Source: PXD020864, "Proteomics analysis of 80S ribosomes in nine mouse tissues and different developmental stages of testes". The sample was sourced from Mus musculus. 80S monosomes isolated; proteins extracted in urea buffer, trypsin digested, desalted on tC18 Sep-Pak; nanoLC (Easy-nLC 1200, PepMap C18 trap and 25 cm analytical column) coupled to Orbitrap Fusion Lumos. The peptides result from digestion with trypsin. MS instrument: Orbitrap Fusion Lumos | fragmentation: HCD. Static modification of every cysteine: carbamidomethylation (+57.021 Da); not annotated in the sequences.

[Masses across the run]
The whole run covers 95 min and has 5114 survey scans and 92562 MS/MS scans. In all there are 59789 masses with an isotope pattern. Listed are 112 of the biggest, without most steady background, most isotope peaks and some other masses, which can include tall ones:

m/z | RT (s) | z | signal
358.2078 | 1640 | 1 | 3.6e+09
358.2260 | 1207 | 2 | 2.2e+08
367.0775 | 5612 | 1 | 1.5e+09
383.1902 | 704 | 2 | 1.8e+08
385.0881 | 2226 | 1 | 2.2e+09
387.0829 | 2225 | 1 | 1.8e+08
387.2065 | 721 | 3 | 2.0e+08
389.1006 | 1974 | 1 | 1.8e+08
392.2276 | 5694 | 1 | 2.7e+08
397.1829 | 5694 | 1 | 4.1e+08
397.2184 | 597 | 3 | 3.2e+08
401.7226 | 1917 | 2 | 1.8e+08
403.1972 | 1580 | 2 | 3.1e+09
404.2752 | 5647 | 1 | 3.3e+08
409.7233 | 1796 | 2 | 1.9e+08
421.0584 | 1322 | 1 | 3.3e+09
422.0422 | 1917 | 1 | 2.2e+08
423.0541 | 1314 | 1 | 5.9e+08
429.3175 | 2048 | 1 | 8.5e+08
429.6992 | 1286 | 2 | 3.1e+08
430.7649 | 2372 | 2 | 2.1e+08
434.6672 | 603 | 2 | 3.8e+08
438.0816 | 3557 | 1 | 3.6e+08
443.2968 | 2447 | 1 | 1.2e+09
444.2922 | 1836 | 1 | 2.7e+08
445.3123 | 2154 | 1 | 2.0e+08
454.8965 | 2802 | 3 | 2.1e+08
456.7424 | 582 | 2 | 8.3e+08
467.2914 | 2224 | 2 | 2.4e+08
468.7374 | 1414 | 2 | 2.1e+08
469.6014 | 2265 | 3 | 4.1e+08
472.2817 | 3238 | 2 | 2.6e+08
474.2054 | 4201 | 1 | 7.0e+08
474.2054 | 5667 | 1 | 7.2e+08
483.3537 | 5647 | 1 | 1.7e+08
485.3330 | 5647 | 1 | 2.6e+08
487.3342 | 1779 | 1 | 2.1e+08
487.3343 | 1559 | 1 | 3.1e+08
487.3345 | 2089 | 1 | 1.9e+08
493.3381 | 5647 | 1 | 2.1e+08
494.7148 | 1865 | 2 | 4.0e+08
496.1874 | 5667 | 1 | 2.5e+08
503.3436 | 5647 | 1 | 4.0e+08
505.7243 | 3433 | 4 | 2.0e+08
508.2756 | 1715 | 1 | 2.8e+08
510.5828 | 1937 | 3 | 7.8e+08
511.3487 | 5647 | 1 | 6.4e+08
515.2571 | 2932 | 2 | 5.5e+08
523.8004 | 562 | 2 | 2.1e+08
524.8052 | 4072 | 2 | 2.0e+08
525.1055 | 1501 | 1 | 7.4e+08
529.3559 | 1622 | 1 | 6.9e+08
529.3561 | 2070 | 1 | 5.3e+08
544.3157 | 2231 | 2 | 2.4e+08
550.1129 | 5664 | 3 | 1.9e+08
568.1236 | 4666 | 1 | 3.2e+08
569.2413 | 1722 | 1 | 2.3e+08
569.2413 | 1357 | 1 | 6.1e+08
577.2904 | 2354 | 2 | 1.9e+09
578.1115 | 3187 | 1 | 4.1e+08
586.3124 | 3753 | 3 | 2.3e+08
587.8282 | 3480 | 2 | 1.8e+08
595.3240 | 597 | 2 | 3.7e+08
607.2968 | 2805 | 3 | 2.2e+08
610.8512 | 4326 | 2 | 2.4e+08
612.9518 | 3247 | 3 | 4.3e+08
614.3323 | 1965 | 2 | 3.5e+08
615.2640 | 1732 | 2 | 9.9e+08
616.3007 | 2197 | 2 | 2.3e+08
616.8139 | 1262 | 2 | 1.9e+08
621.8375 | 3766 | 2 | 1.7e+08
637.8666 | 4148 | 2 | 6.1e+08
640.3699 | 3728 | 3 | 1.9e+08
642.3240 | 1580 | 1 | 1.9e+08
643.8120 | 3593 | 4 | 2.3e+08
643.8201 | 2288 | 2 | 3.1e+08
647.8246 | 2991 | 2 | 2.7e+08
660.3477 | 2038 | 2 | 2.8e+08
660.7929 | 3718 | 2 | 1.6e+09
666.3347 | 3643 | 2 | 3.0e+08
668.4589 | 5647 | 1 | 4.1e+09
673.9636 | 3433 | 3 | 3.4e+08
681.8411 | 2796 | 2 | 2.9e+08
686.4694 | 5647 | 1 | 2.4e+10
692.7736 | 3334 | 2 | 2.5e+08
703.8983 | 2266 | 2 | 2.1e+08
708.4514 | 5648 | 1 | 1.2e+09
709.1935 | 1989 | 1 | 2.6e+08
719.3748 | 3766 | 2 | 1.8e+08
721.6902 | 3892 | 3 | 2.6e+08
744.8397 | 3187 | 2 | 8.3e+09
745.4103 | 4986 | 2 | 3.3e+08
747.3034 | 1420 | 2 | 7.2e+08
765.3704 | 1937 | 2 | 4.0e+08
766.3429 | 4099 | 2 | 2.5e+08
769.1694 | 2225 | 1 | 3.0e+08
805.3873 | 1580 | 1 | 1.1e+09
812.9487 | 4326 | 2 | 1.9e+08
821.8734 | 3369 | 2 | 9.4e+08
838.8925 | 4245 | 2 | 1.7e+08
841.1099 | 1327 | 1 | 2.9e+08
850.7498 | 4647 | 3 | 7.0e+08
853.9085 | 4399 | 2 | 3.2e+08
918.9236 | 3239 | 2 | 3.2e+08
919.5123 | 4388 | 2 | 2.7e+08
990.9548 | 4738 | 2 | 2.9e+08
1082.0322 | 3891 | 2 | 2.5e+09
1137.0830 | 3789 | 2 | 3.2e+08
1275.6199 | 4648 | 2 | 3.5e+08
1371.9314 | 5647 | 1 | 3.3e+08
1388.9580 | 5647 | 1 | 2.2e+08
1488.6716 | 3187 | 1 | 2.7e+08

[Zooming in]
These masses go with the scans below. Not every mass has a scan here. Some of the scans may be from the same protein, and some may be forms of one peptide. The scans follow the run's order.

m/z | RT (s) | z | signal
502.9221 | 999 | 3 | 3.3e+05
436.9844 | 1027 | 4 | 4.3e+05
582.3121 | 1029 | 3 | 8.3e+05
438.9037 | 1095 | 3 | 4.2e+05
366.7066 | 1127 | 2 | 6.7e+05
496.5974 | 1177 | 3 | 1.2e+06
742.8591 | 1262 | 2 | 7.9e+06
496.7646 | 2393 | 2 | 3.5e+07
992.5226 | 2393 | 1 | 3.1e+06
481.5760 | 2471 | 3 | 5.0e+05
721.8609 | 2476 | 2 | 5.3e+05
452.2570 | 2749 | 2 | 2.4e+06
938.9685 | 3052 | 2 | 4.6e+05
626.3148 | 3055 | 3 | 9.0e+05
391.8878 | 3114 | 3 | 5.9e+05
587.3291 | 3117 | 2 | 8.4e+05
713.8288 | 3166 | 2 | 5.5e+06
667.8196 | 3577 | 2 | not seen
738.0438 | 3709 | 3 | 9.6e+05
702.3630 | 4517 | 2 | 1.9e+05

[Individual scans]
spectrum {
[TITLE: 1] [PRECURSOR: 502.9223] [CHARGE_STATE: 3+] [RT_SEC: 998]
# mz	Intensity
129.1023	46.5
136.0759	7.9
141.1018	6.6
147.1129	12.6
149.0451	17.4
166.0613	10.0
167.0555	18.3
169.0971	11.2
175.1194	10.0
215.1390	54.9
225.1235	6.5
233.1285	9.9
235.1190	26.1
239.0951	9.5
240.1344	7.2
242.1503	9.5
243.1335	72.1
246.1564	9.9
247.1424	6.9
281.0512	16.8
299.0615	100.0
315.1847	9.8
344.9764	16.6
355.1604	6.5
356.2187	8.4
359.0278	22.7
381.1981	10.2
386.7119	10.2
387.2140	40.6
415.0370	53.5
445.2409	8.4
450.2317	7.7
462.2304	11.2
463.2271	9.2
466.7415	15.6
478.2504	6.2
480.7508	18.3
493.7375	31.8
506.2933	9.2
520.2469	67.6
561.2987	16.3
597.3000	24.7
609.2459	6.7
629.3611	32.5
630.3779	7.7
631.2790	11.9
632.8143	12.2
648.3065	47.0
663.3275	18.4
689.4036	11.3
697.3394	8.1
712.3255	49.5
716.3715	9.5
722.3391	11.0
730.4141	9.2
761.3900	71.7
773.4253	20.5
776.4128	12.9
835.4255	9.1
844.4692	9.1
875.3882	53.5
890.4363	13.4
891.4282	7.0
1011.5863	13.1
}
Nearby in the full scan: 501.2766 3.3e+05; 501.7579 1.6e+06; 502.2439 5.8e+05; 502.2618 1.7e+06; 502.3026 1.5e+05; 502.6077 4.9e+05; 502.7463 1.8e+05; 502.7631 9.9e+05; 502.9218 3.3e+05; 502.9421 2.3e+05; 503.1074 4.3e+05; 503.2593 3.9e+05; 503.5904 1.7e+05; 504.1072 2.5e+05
Proposed sequence: LEEYQKEQAVNR 90%
Protein: Small integral membrane protein 20 (Smim20, D3Z7Q2)
Ion assignments:
y1: 175.1194
y6: 716.3715
y7: 844.4692
y10^2: 632.8143
y11^2: 697.3394
b2: 243.1335
y8-NH3^2: 478.2504
b2-H2O: 225.1235
a2: 215.1390
imm. Y: 136.0759
Apparently also in the isolation window: PHPYPALTPEQKK, 3+, precursor 502.61. Ions: y1 147.1129, b2 235.1190, y5 629.3611, b6 663.3275, y6 730.4141, b7 776.4128, y9 1011.5863

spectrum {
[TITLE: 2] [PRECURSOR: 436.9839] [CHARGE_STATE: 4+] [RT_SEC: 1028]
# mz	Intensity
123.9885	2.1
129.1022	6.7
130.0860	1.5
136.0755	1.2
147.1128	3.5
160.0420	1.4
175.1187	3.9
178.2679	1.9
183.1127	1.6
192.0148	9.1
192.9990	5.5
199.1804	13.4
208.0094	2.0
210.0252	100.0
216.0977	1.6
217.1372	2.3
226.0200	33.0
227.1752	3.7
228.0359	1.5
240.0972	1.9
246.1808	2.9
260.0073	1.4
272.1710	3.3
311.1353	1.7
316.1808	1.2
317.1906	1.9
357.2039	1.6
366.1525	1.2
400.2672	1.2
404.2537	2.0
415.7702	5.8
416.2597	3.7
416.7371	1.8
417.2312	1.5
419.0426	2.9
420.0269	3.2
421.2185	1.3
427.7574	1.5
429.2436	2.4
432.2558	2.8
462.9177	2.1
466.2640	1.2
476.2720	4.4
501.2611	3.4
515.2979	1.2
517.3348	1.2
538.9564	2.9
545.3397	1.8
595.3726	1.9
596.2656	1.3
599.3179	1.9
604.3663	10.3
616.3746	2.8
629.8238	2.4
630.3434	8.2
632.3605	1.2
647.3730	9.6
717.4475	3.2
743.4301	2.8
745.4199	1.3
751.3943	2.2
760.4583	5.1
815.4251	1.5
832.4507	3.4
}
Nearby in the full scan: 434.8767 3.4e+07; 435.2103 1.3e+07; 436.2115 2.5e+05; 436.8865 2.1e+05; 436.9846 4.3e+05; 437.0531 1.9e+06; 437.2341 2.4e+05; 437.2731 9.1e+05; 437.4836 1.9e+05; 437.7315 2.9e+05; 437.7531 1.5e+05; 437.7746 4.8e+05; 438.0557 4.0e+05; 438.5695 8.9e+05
Proposed sequence: SQDKLNQVSNNIKEK 90%
Protein: Very-long-chain 3-oxoacyl-CoA reductase (Hsd17b12, O70503)
Ion assignments:
y1: 147.1128
y3: 404.2537
y4: 517.3348
y6: 745.4199
y7: 832.4507
y8^2: 466.2640
b2: 216.0977
y1-H2O: 129.1022
y1-NH3: 130.0860
y7-NH3: 815.4251

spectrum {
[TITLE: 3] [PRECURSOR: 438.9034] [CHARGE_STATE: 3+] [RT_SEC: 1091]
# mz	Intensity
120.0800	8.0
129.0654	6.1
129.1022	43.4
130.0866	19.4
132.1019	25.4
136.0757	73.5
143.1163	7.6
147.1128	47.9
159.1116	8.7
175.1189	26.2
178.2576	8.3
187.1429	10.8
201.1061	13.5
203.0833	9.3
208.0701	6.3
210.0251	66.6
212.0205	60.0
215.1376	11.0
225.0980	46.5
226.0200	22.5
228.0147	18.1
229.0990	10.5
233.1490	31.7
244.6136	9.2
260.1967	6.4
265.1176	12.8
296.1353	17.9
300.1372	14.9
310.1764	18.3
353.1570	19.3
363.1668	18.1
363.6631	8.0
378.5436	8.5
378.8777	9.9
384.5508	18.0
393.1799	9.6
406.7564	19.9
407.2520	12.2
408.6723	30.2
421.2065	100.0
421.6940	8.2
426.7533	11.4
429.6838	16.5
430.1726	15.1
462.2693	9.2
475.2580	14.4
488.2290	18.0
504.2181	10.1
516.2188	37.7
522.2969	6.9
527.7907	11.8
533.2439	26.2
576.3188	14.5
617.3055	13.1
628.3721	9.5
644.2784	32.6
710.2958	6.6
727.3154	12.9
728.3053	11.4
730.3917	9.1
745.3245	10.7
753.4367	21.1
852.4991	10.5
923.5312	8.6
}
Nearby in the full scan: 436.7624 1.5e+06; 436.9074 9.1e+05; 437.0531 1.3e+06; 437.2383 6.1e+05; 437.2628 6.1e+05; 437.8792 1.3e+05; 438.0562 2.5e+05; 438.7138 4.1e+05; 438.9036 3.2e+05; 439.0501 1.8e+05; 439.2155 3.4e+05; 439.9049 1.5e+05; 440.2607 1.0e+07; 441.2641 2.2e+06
Proposed sequence: YPMAVGLNKGHK 99%
Protein: Large ribosomal subunit protein eL36 (Rpl36, P47964)
Ion assignments:
y1: 147.1128
y7: 753.4367
y8: 852.4991
y8^2: 426.7533
y9: 923.5312
y9^2: 462.2693
y10^2: 527.7907
y11^2: 576.3188
y1-H2O: 129.1022
y1-NH3: 130.0866
imm. Y: 136.0757
Apparently also in the isolation window: SHAGYQTI, 2+, precursor 438.71. Ions: y1 132.1019, b2 225.0980, y2 233.1490, b3 296.1353, b4 353.1570, b5 516.2188, b6 644.2784, b7 745.3245

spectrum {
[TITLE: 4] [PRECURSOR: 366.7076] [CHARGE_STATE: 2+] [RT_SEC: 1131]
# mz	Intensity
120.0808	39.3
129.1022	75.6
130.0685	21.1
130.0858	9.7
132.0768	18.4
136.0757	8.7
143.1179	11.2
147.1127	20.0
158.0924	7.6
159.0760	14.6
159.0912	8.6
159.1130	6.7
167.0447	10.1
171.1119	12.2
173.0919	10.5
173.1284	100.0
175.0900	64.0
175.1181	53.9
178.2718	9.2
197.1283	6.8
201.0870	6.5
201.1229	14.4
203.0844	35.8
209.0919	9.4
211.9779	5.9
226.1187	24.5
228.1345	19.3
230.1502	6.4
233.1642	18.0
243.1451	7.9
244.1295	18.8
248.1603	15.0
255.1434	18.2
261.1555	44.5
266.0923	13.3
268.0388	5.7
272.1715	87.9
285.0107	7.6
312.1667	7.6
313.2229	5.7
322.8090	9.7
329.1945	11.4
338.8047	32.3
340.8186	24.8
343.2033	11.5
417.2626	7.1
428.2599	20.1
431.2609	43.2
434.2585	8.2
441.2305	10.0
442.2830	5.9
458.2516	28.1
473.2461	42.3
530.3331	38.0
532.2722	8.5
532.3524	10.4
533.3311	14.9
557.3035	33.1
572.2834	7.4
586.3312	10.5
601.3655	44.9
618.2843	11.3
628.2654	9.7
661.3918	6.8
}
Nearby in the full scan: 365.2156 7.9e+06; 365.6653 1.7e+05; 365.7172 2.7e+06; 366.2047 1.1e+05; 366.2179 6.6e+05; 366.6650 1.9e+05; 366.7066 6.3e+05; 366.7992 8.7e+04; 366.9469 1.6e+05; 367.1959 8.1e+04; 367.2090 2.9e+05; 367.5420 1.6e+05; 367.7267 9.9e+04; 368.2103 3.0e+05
Proposed sequence: MAVGLNK 99%
Protein: Large ribosomal subunit protein eL36 (Rpl36, P47964)
Ion assignments:
y1: 147.1127
y2: 261.1555
y4: 431.2609
y5: 530.3331
y6: 601.3655
b2: 203.0844
y1-H2O: 129.1022
y1-NH3: 130.0858
y2-H2O: 243.1451
y2-NH3: 244.1295
a2: 175.0900
int(AVG): 228.1345

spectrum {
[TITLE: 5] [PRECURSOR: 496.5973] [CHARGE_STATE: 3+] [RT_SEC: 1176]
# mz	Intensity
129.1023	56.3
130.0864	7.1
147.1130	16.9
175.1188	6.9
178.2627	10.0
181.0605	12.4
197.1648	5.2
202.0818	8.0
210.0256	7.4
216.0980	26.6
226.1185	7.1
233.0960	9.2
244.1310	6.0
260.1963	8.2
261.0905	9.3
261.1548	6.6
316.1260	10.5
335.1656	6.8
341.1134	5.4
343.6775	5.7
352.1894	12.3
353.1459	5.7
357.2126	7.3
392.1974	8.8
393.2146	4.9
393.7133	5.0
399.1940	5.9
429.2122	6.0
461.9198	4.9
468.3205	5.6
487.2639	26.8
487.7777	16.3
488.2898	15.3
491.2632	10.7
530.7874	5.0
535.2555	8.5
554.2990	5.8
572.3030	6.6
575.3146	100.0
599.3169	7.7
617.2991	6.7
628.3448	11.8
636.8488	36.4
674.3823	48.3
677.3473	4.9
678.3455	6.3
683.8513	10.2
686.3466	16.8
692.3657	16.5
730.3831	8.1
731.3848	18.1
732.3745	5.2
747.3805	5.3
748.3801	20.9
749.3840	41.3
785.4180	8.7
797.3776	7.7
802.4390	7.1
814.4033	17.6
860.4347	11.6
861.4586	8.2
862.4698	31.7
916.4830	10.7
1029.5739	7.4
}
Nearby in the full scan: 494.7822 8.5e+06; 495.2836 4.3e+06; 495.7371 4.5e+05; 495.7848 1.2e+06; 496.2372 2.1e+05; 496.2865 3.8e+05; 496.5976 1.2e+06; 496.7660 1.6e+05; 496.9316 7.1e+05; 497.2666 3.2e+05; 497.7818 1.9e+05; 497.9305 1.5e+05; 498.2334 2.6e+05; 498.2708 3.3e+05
Compared with scan 2, the neutral mass is about 257.14 Da lighter. Recurring here: that scan's b2 and y1. Moved by the same mass: that scan's y4 to 260.1963 (y2 here), y7 to 575.3146 (y5 here).
Proposed sequence: SQDKLNQVSNNIK 99%
Protein: Very-long-chain 3-oxoacyl-CoA reductase (Hsd17b12, O70503)
Ion assignments:
y1: 147.1130
y2: 260.1963
y5: 575.3146
y6: 674.3823
y7: 802.4390
y8: 916.4830
y9: 1029.5739
y11^2: 636.8488
b2: 216.0980
b5: 572.3030
b6: 686.3466
b6^2: 343.6775
b7: 814.4033
y1-H2O: 129.1023
y1-NH3: 130.0864
y3-NH3: 357.2126
y7-NH3: 785.4180
y7-NH3^2: 393.2146
y12-NH3^2: 692.3657
b5-H2O: 554.2990
b6-NH3^2: 335.1656
b7-NH3: 797.3776
b7-NH3^2: 399.1940
int(SN): 202.0818
int(DK): 244.1310
int(SNN): 316.1260
int(NQVS): 429.2122

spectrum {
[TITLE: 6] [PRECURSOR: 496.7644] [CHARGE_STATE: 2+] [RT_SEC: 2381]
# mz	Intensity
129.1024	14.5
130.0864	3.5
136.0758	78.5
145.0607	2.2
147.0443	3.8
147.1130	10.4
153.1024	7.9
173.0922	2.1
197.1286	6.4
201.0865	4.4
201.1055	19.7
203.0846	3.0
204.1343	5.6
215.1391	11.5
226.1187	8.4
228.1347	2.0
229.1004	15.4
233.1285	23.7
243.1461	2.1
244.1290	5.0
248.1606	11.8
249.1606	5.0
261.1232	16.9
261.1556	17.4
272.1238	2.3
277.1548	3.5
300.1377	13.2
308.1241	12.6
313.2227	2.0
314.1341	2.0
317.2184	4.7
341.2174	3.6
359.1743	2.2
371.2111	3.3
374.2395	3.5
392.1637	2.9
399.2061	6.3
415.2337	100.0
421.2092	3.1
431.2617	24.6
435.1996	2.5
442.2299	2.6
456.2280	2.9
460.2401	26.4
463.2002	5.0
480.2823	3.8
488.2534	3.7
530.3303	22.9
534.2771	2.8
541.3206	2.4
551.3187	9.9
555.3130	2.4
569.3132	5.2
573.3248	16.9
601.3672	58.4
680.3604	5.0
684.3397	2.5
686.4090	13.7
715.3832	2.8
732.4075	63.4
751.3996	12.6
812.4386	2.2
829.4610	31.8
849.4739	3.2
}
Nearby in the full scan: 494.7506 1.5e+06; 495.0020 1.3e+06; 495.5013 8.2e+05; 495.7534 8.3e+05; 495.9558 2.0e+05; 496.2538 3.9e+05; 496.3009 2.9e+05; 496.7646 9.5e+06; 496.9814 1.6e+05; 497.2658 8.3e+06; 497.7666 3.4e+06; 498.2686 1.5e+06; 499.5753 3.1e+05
Against scan 4, the neutral mass is about 260.11 Da heavier. Shared peaks include that scan's y1, y2, y4, y5 and y6. Moved by the same mass: that scan's b2 to 463.2002 (b4 here).
Proposed sequence: YPMAVGLNK 99%
Protein: Large ribosomal subunit protein eL36 (Rpl36, P47964)
Ion assignments:
y1: 147.1130
y2: 261.1556
y3: 374.2395
y4: 431.2617
y5: 530.3303
y6: 601.3672
y7: 732.4075
y8: 829.4610
y8^2: 415.2337
b2: 261.1232
b3: 392.1637
b4: 463.2002
y1-H2O: 129.1024
y1-NH3: 130.0864
y2-H2O: 243.1461
y2-NH3: 244.1290
y7-NH3: 715.3832
y8-NH3: 812.4386
a2: 233.1285
precursor-NH3^2: 488.2534
int(PM-CO): 201.1055
int(MA): 203.0846
int(LN): 228.1347
int(PM): 229.1004
int(PMA): 300.1377
int(AVGL): 341.2174
int(MAVG): 359.1743
int(PMAV): 399.2061
int(PMAVG): 456.2280
int(PMAVGL): 569.3132
imm. Y: 136.0758
Apparently also in the isolation window: EIAEAYLGK, 2+, precursor 497.27. Ions: y2 204.1343, y3 317.2184, y4 480.2823, y5 551.3187, y6 680.3604, y7 751.3996

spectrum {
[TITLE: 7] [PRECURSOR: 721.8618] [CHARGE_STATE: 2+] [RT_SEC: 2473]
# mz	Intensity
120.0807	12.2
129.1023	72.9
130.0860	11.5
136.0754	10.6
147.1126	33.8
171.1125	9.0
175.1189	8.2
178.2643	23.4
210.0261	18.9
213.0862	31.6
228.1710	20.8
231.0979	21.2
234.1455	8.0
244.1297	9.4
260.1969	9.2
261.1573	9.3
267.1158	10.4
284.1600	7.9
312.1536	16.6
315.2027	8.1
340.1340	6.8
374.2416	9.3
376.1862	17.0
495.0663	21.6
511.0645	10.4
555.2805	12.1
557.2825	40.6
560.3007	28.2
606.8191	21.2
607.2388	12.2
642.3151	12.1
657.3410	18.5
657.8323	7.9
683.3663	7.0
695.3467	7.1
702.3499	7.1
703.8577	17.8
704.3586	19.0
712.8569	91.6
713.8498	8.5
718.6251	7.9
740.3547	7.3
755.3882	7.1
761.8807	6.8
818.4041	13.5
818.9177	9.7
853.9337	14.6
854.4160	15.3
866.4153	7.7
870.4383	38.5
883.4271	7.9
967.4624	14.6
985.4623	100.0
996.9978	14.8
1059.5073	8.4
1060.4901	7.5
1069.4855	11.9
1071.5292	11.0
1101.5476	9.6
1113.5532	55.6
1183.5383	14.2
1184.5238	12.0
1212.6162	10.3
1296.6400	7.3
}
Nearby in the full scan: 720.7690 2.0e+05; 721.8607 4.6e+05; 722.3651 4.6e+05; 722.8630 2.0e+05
Proposed sequence: ETVKDFYGENIK 99%
Protein: Aldehyde dehydrogenase family 3 member A2 (Aldh3a2, P47740)
Ion assignments:
y1: 147.1126
y2: 260.1969
y3: 374.2416
y5: 560.3007
y7: 870.4383
y8: 985.4623
y9: 1113.5532
y9^2: 557.2825
y10: 1212.6162
y10^2: 606.8191
y11^2: 657.3410
b2: 231.0979
b7: 883.4271
b9: 1069.4855
b10: 1183.5383
y1-H2O: 129.1023
y1-NH3: 130.0860
y8-H2O: 967.4624
y11-NH3: 1296.6400
b2-H2O: 213.0862
b3-H2O: 312.1536
b5-H2O: 555.2805
b6-H2O: 702.3499
precursor-H2O^2: 712.8569
int(VK): 228.1710
int(KD): 244.1297
imm. F: 120.0807
imm. Y: 136.0754

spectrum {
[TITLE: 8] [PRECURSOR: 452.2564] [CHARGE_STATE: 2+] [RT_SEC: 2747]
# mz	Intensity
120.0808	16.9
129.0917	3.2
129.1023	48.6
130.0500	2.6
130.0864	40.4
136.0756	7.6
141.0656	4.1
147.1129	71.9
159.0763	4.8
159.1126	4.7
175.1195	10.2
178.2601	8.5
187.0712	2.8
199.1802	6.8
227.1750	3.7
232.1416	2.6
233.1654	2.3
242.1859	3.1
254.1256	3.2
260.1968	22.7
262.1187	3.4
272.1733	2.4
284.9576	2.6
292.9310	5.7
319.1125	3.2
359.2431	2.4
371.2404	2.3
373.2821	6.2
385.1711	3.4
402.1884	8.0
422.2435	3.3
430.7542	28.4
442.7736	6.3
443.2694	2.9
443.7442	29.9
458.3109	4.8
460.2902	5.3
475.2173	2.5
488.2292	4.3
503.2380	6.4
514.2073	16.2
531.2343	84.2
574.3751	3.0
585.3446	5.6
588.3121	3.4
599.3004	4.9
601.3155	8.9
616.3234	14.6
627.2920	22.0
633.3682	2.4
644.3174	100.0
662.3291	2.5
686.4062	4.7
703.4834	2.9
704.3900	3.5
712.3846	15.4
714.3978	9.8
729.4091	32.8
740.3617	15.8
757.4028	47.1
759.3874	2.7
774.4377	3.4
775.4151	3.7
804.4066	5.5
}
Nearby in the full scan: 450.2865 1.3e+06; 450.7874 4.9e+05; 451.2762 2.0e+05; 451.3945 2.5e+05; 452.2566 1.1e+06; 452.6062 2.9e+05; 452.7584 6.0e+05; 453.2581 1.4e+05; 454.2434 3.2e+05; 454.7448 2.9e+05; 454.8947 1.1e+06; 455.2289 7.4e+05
Proposed sequence: [+43.0058]-RAMELLK 90%
Protein: Large ribosomal subunit protein eL36 (Rpl36, P47964) (or a close relative)
Ion assignments:
y1: 147.1129
y2: 260.1968
y3: 373.2821
y5: 633.3682
b3: 402.1884
b4: 531.2343
b5: 644.3174
b6: 757.4028
y1-H2O: 129.1023
y1-NH3: 130.0864
y2-H2O: 242.1859
b2-NH3: 254.1256
b4-NH3: 514.2073
b5-NH3: 627.2920
a4: 503.2380
a5: 616.3234
a6: 729.4091
precursor-NH3^2: 443.7442
int(LL-CO): 199.1802
int(LL): 227.1750

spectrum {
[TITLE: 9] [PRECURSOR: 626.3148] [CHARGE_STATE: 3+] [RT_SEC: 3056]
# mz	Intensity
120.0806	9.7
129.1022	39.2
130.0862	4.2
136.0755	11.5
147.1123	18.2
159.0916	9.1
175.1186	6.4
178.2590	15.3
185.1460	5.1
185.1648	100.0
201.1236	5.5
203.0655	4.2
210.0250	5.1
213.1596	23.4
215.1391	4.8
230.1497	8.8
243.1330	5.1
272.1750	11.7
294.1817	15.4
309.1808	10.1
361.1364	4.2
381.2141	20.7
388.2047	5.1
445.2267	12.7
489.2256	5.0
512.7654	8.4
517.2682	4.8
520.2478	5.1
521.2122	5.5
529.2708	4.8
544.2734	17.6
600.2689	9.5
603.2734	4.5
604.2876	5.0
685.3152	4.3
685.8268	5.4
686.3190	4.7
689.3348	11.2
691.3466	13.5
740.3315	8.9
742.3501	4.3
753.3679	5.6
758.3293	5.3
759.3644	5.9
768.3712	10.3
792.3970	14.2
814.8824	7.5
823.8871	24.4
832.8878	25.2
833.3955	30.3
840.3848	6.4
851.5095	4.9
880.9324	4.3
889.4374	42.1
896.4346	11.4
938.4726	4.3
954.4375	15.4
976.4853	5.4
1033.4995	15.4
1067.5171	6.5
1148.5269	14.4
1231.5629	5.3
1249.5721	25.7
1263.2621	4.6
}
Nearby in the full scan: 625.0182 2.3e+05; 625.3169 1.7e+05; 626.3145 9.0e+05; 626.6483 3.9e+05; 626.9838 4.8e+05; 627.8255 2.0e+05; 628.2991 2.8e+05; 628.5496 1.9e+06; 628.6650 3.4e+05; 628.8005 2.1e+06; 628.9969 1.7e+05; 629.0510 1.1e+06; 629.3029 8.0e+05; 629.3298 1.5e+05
Proposed sequence: VIEGTKTDGSPTFYSFK 99%
Protein: Kininogen-1 (Kng1, O08677)
Ion assignments:
y1: 147.1123
y2: 294.1817
y3: 381.2141
y4: 544.2734
y5: 691.3466
y6: 792.3970
y7: 889.4374
y7^2: 445.2267
y8: 976.4853
y9: 1033.4995
y10: 1148.5269
y11: 1249.5721
y12^2: 689.3348
y14^2: 768.3712
y15^2: 832.8878
b2: 213.1596
y1-H2O: 129.1022
y1-NH3: 130.0862
y11-H2O: 1231.5629
y14-H2O^2: 759.3644
y15-H2O^2: 823.8871
y16-NH3^2: 880.9324
a2: 185.1648
int(IE-CO): 215.1391
int(TK): 230.1497
int(IE): 243.1330
int(TDGS): 361.1364
imm. F: 120.0806
imm. Y: 136.0755
y15^2 13C: 833.3955

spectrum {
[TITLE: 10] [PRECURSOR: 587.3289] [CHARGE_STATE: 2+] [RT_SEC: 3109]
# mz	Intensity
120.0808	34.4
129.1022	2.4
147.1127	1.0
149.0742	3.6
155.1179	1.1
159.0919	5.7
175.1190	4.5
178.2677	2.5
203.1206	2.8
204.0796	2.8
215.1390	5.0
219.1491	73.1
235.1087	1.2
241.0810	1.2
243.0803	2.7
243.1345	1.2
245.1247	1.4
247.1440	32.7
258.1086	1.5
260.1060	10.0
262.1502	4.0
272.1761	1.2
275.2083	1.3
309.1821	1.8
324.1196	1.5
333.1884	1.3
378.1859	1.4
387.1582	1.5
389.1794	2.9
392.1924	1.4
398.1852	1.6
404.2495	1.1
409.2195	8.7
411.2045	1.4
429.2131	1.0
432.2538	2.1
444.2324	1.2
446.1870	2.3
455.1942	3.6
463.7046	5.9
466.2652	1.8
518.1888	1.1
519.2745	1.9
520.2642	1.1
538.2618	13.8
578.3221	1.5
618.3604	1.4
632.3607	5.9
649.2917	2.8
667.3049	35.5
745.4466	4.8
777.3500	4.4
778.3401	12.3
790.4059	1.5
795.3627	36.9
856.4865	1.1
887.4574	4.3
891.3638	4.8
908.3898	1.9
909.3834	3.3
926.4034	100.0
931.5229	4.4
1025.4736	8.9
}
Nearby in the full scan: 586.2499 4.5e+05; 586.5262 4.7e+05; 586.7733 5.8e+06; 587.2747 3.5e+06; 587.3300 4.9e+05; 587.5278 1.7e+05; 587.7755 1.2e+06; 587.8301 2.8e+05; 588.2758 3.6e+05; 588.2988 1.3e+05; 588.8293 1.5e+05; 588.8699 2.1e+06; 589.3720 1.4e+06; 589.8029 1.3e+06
Proposed sequence: ELWIIDEKK 90%
Protein: Electron transfer flavoprotein-ubiquinone oxidoreductase, mitochondrial (Etfdh, Q921G7)
Ion assignments:
y1: 147.1127
y2: 275.2083
y3: 404.2495
y4: 519.2745
y5: 632.3607
y6: 745.4466
y7: 931.5229
y7^2: 466.2652
b2: 243.1345
b3: 429.2131
y1-H2O: 129.1022
b3-H2O: 411.2045
a2: 215.1390
precursor-H2O^2: 578.3221
imm. W: 159.0919
Apparently also in the isolation window: FVMQEEFSR, 2+, precursor 586.77. Ions: y1 175.1190, b2 247.1440, y2 262.1502, b3 378.1859, y3 409.2195, y4 538.2618, y5 667.3049, y6 795.3627, y7 926.4034, y8 1025.4736

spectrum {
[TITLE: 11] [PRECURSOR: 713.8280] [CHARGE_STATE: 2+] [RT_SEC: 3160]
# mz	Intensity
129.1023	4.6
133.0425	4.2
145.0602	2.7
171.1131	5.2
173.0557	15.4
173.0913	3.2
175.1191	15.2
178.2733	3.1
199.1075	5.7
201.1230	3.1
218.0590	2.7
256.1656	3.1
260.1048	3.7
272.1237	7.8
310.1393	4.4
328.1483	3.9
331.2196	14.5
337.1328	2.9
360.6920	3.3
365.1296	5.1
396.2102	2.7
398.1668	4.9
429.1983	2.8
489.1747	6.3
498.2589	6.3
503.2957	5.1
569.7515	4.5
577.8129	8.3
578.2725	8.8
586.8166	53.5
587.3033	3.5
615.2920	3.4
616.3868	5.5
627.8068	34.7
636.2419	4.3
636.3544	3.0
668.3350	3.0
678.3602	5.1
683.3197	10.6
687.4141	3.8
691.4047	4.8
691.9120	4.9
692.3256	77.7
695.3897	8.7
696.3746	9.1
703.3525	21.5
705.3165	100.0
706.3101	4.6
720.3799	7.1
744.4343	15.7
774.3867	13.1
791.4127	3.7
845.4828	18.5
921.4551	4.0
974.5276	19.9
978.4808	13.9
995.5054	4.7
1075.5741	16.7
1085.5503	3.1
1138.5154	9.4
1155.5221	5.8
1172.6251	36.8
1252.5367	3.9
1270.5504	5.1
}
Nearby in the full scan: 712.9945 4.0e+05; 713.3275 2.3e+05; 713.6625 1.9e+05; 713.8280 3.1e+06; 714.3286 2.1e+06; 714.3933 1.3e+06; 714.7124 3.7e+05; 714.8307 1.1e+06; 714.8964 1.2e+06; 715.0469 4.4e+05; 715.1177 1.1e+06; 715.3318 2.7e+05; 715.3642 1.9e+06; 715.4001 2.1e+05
Proposed sequence: [+43.0058]-EVCGFAPYERR 90%
Protein: Large ribosomal subunit protein eL36 (Rpl36, P47964)
Ion assignments:
y1: 175.1191
y2: 331.2196
y5: 720.3799
y5^2: 360.6920
y6: 791.4127
y6^2: 396.2102
y8: 995.5054
y8^2: 498.2589
y9: 1155.5221
y9^2: 578.2725
y10^2: 627.8068
b1: 173.0557
b2: 272.1237
b4: 489.1747
b5: 636.2419
b10: 1252.5367
y5-NH3: 703.3525
y6-NH3: 774.3867
y7-NH3: 921.4551
y8-NH3: 978.4808
y9-NH3: 1138.5154
y9-NH3^2: 569.7515
a1: 145.0602
precursor-NH3^2: 705.3165
int(CG): 218.0590
int(VC): 260.1048
int(CGF): 365.1296
imm. C(cam): 133.0425

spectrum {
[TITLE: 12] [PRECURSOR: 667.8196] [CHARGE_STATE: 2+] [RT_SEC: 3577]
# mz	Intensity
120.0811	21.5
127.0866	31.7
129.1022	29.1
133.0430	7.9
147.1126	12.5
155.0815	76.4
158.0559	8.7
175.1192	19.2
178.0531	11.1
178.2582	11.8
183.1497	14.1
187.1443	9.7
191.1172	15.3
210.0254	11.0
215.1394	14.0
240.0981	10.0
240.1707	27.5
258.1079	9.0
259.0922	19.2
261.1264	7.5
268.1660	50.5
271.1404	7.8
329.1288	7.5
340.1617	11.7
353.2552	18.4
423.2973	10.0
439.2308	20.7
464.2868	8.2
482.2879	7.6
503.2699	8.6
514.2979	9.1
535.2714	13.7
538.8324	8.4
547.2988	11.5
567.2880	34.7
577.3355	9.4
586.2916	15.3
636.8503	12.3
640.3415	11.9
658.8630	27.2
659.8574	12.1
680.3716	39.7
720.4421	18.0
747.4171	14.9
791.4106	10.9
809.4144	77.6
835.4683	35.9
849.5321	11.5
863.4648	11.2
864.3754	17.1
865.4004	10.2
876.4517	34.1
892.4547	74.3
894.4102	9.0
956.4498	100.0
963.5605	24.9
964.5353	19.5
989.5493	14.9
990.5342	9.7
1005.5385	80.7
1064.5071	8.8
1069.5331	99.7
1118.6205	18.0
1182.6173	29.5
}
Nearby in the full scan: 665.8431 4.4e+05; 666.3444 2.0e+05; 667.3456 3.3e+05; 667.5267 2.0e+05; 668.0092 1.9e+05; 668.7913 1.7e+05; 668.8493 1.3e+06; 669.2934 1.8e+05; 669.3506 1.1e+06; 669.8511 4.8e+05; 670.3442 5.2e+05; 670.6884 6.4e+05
Proposed sequence: [+43.0058]-NLSIYDGPEQR 35%
Protein: Electron transfer flavoprotein-ubiquinone oxidoreductase, mitochondrial (Etfdh, Q921G7), if the peptide is right
Ion assignments:
y1: 175.1192
y5: 586.2916
y7: 864.3754
y9: 1064.5071
b1: 158.0559
b2: 271.1404
b3-H2O: 340.1617

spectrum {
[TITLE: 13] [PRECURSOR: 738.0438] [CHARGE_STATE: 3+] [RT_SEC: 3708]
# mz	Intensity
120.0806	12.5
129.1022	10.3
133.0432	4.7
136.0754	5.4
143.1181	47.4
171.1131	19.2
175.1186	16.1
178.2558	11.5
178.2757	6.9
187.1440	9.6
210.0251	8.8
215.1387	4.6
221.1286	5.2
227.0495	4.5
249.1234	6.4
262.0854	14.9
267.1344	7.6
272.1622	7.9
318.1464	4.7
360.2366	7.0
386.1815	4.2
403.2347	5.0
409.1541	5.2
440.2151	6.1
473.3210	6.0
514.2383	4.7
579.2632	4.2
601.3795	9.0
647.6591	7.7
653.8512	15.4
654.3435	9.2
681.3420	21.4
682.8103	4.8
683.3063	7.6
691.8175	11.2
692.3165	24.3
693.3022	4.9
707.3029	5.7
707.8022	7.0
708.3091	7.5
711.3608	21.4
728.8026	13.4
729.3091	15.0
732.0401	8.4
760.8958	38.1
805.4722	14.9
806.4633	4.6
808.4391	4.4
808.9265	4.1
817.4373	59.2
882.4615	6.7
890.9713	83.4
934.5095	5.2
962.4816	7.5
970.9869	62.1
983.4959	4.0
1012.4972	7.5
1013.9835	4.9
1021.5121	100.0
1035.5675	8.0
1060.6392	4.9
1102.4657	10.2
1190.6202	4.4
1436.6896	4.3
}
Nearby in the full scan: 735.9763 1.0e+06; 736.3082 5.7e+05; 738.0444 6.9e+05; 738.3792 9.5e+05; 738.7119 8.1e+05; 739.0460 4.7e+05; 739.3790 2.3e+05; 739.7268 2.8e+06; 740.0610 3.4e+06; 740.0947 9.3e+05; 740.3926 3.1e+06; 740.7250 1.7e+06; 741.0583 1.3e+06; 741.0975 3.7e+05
Proposed sequence: GITCFLVDRDTEGFQIGKR 99%
Protein: Short/branched chain specific acyl-CoA dehydrogenase, mitochondrial (Acadsb, Q9DBL1)
Ion assignments:
y1: 175.1186
y3: 360.2366
y4: 473.3210
y5: 601.3795
y7: 805.4722
y7^2: 403.2347
y8: 934.5095
y9: 1035.5675
y11^2: 653.8512
y12^2: 711.3608
y13^2: 760.8958
y14^2: 817.4373
y15^2: 890.9713
y16^2: 970.9869
y16^3: 647.6591
y17^2: 1021.5121
y17^3: 681.3420
b2: 171.1131
b3: 272.1622
b5: 579.2632
y14-H2O^2: 808.4391
y14-NH3^2: 808.9265
y15-NH3^2: 882.4615
y16-NH3^2: 962.4816
y17-H2O^2: 1012.4972
a2: 143.1181
precursor-H2O^3: 732.0401
int(IT-CO): 187.1440
int(IT): 215.1387
int(TC): 262.0854
int(TCF): 409.1541
imm. F: 120.0806
imm. C(cam): 133.0432

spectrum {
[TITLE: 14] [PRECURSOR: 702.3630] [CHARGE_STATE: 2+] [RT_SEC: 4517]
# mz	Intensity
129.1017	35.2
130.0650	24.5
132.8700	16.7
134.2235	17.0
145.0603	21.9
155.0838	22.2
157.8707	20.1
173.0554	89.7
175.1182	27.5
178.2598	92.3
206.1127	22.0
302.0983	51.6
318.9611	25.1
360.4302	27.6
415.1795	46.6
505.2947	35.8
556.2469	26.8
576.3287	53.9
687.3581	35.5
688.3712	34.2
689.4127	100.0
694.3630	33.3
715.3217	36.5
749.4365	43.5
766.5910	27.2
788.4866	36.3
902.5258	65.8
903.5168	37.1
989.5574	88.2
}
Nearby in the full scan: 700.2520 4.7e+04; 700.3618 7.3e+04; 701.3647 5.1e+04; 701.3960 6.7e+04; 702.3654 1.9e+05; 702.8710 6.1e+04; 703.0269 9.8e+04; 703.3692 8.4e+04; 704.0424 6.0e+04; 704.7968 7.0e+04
Proposed sequence: [+43.0058]-EELSNVLAAMRK 90%
Protein: Large ribosomal subunit protein eL36 (Rpl36, P47964)
Ion assignments:
y4: 505.2947
y5: 576.3287
y6: 689.4127
y7: 788.4866
y8: 902.5258
y9: 989.5574
b1: 173.0554
b2: 302.0983
b3: 415.1795
b6: 715.3217
y1-H2O: 129.1017
a1: 145.0603

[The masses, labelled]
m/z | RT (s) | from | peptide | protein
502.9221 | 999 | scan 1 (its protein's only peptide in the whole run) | LEEYQKEQAVNR | Smim20 (rests on one peptide)
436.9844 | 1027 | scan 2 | SQDKLNQVSNNIKEK | Hsd17b12
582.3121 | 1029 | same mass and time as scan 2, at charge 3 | SQDKLNQVSNNIKEK | Hsd17b12
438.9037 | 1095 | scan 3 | YPMAVGLNKGHK | Rpl36
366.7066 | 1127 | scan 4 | MAVGLNK | Rpl36
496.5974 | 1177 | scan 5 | SQDKLNQVSNNIK | Hsd17b12
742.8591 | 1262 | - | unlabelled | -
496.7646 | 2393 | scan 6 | YPMAVGLNK | Rpl36
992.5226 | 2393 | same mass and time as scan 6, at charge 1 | YPMAVGLNK | Rpl36
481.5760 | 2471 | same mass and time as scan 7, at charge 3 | ETVKDFYGENIK | Aldh3a2
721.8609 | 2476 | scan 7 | ETVKDFYGENIK | Aldh3a2
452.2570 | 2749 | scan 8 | [+43.0058]-RAMELLK | Rpl36 (or a close relative)
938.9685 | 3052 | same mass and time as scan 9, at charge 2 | VIEGTKTDGSPTFYSFK | Kng1
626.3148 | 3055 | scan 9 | VIEGTKTDGSPTFYSFK | Kng1
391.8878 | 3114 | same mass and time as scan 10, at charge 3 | ELWIIDEKK | Etfdh
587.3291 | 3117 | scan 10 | ELWIIDEKK | Etfdh
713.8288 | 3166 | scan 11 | [+43.0058]-EVCGFAPYERR | Rpl36
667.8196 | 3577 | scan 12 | [+43.0058]-NLSIYDGPEQR (only a guess) | Etfdh, if the peptide is right
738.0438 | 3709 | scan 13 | GITCFLVDRDTEGFQIGKR | Acadsb
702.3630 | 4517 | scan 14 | [+43.0058]-EELSNVLAAMRK | Rpl36

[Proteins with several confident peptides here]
- Scans 2 and 5: 2 peptides of Very-long-chain 3-oxoacyl-CoA reductase (Hsd17b12, O70503). These scans cover residues 83-97 of its 312 residues.
- Scans 3, 4, 6, 8, 11 and 14: 6 peptides of Large ribosomal subunit protein eL36 (Rpl36, P47964). These scans cover residues 5-16, 46-62 and 88-99 of its 105 residues. 1 of the peptides could also come from a close relative.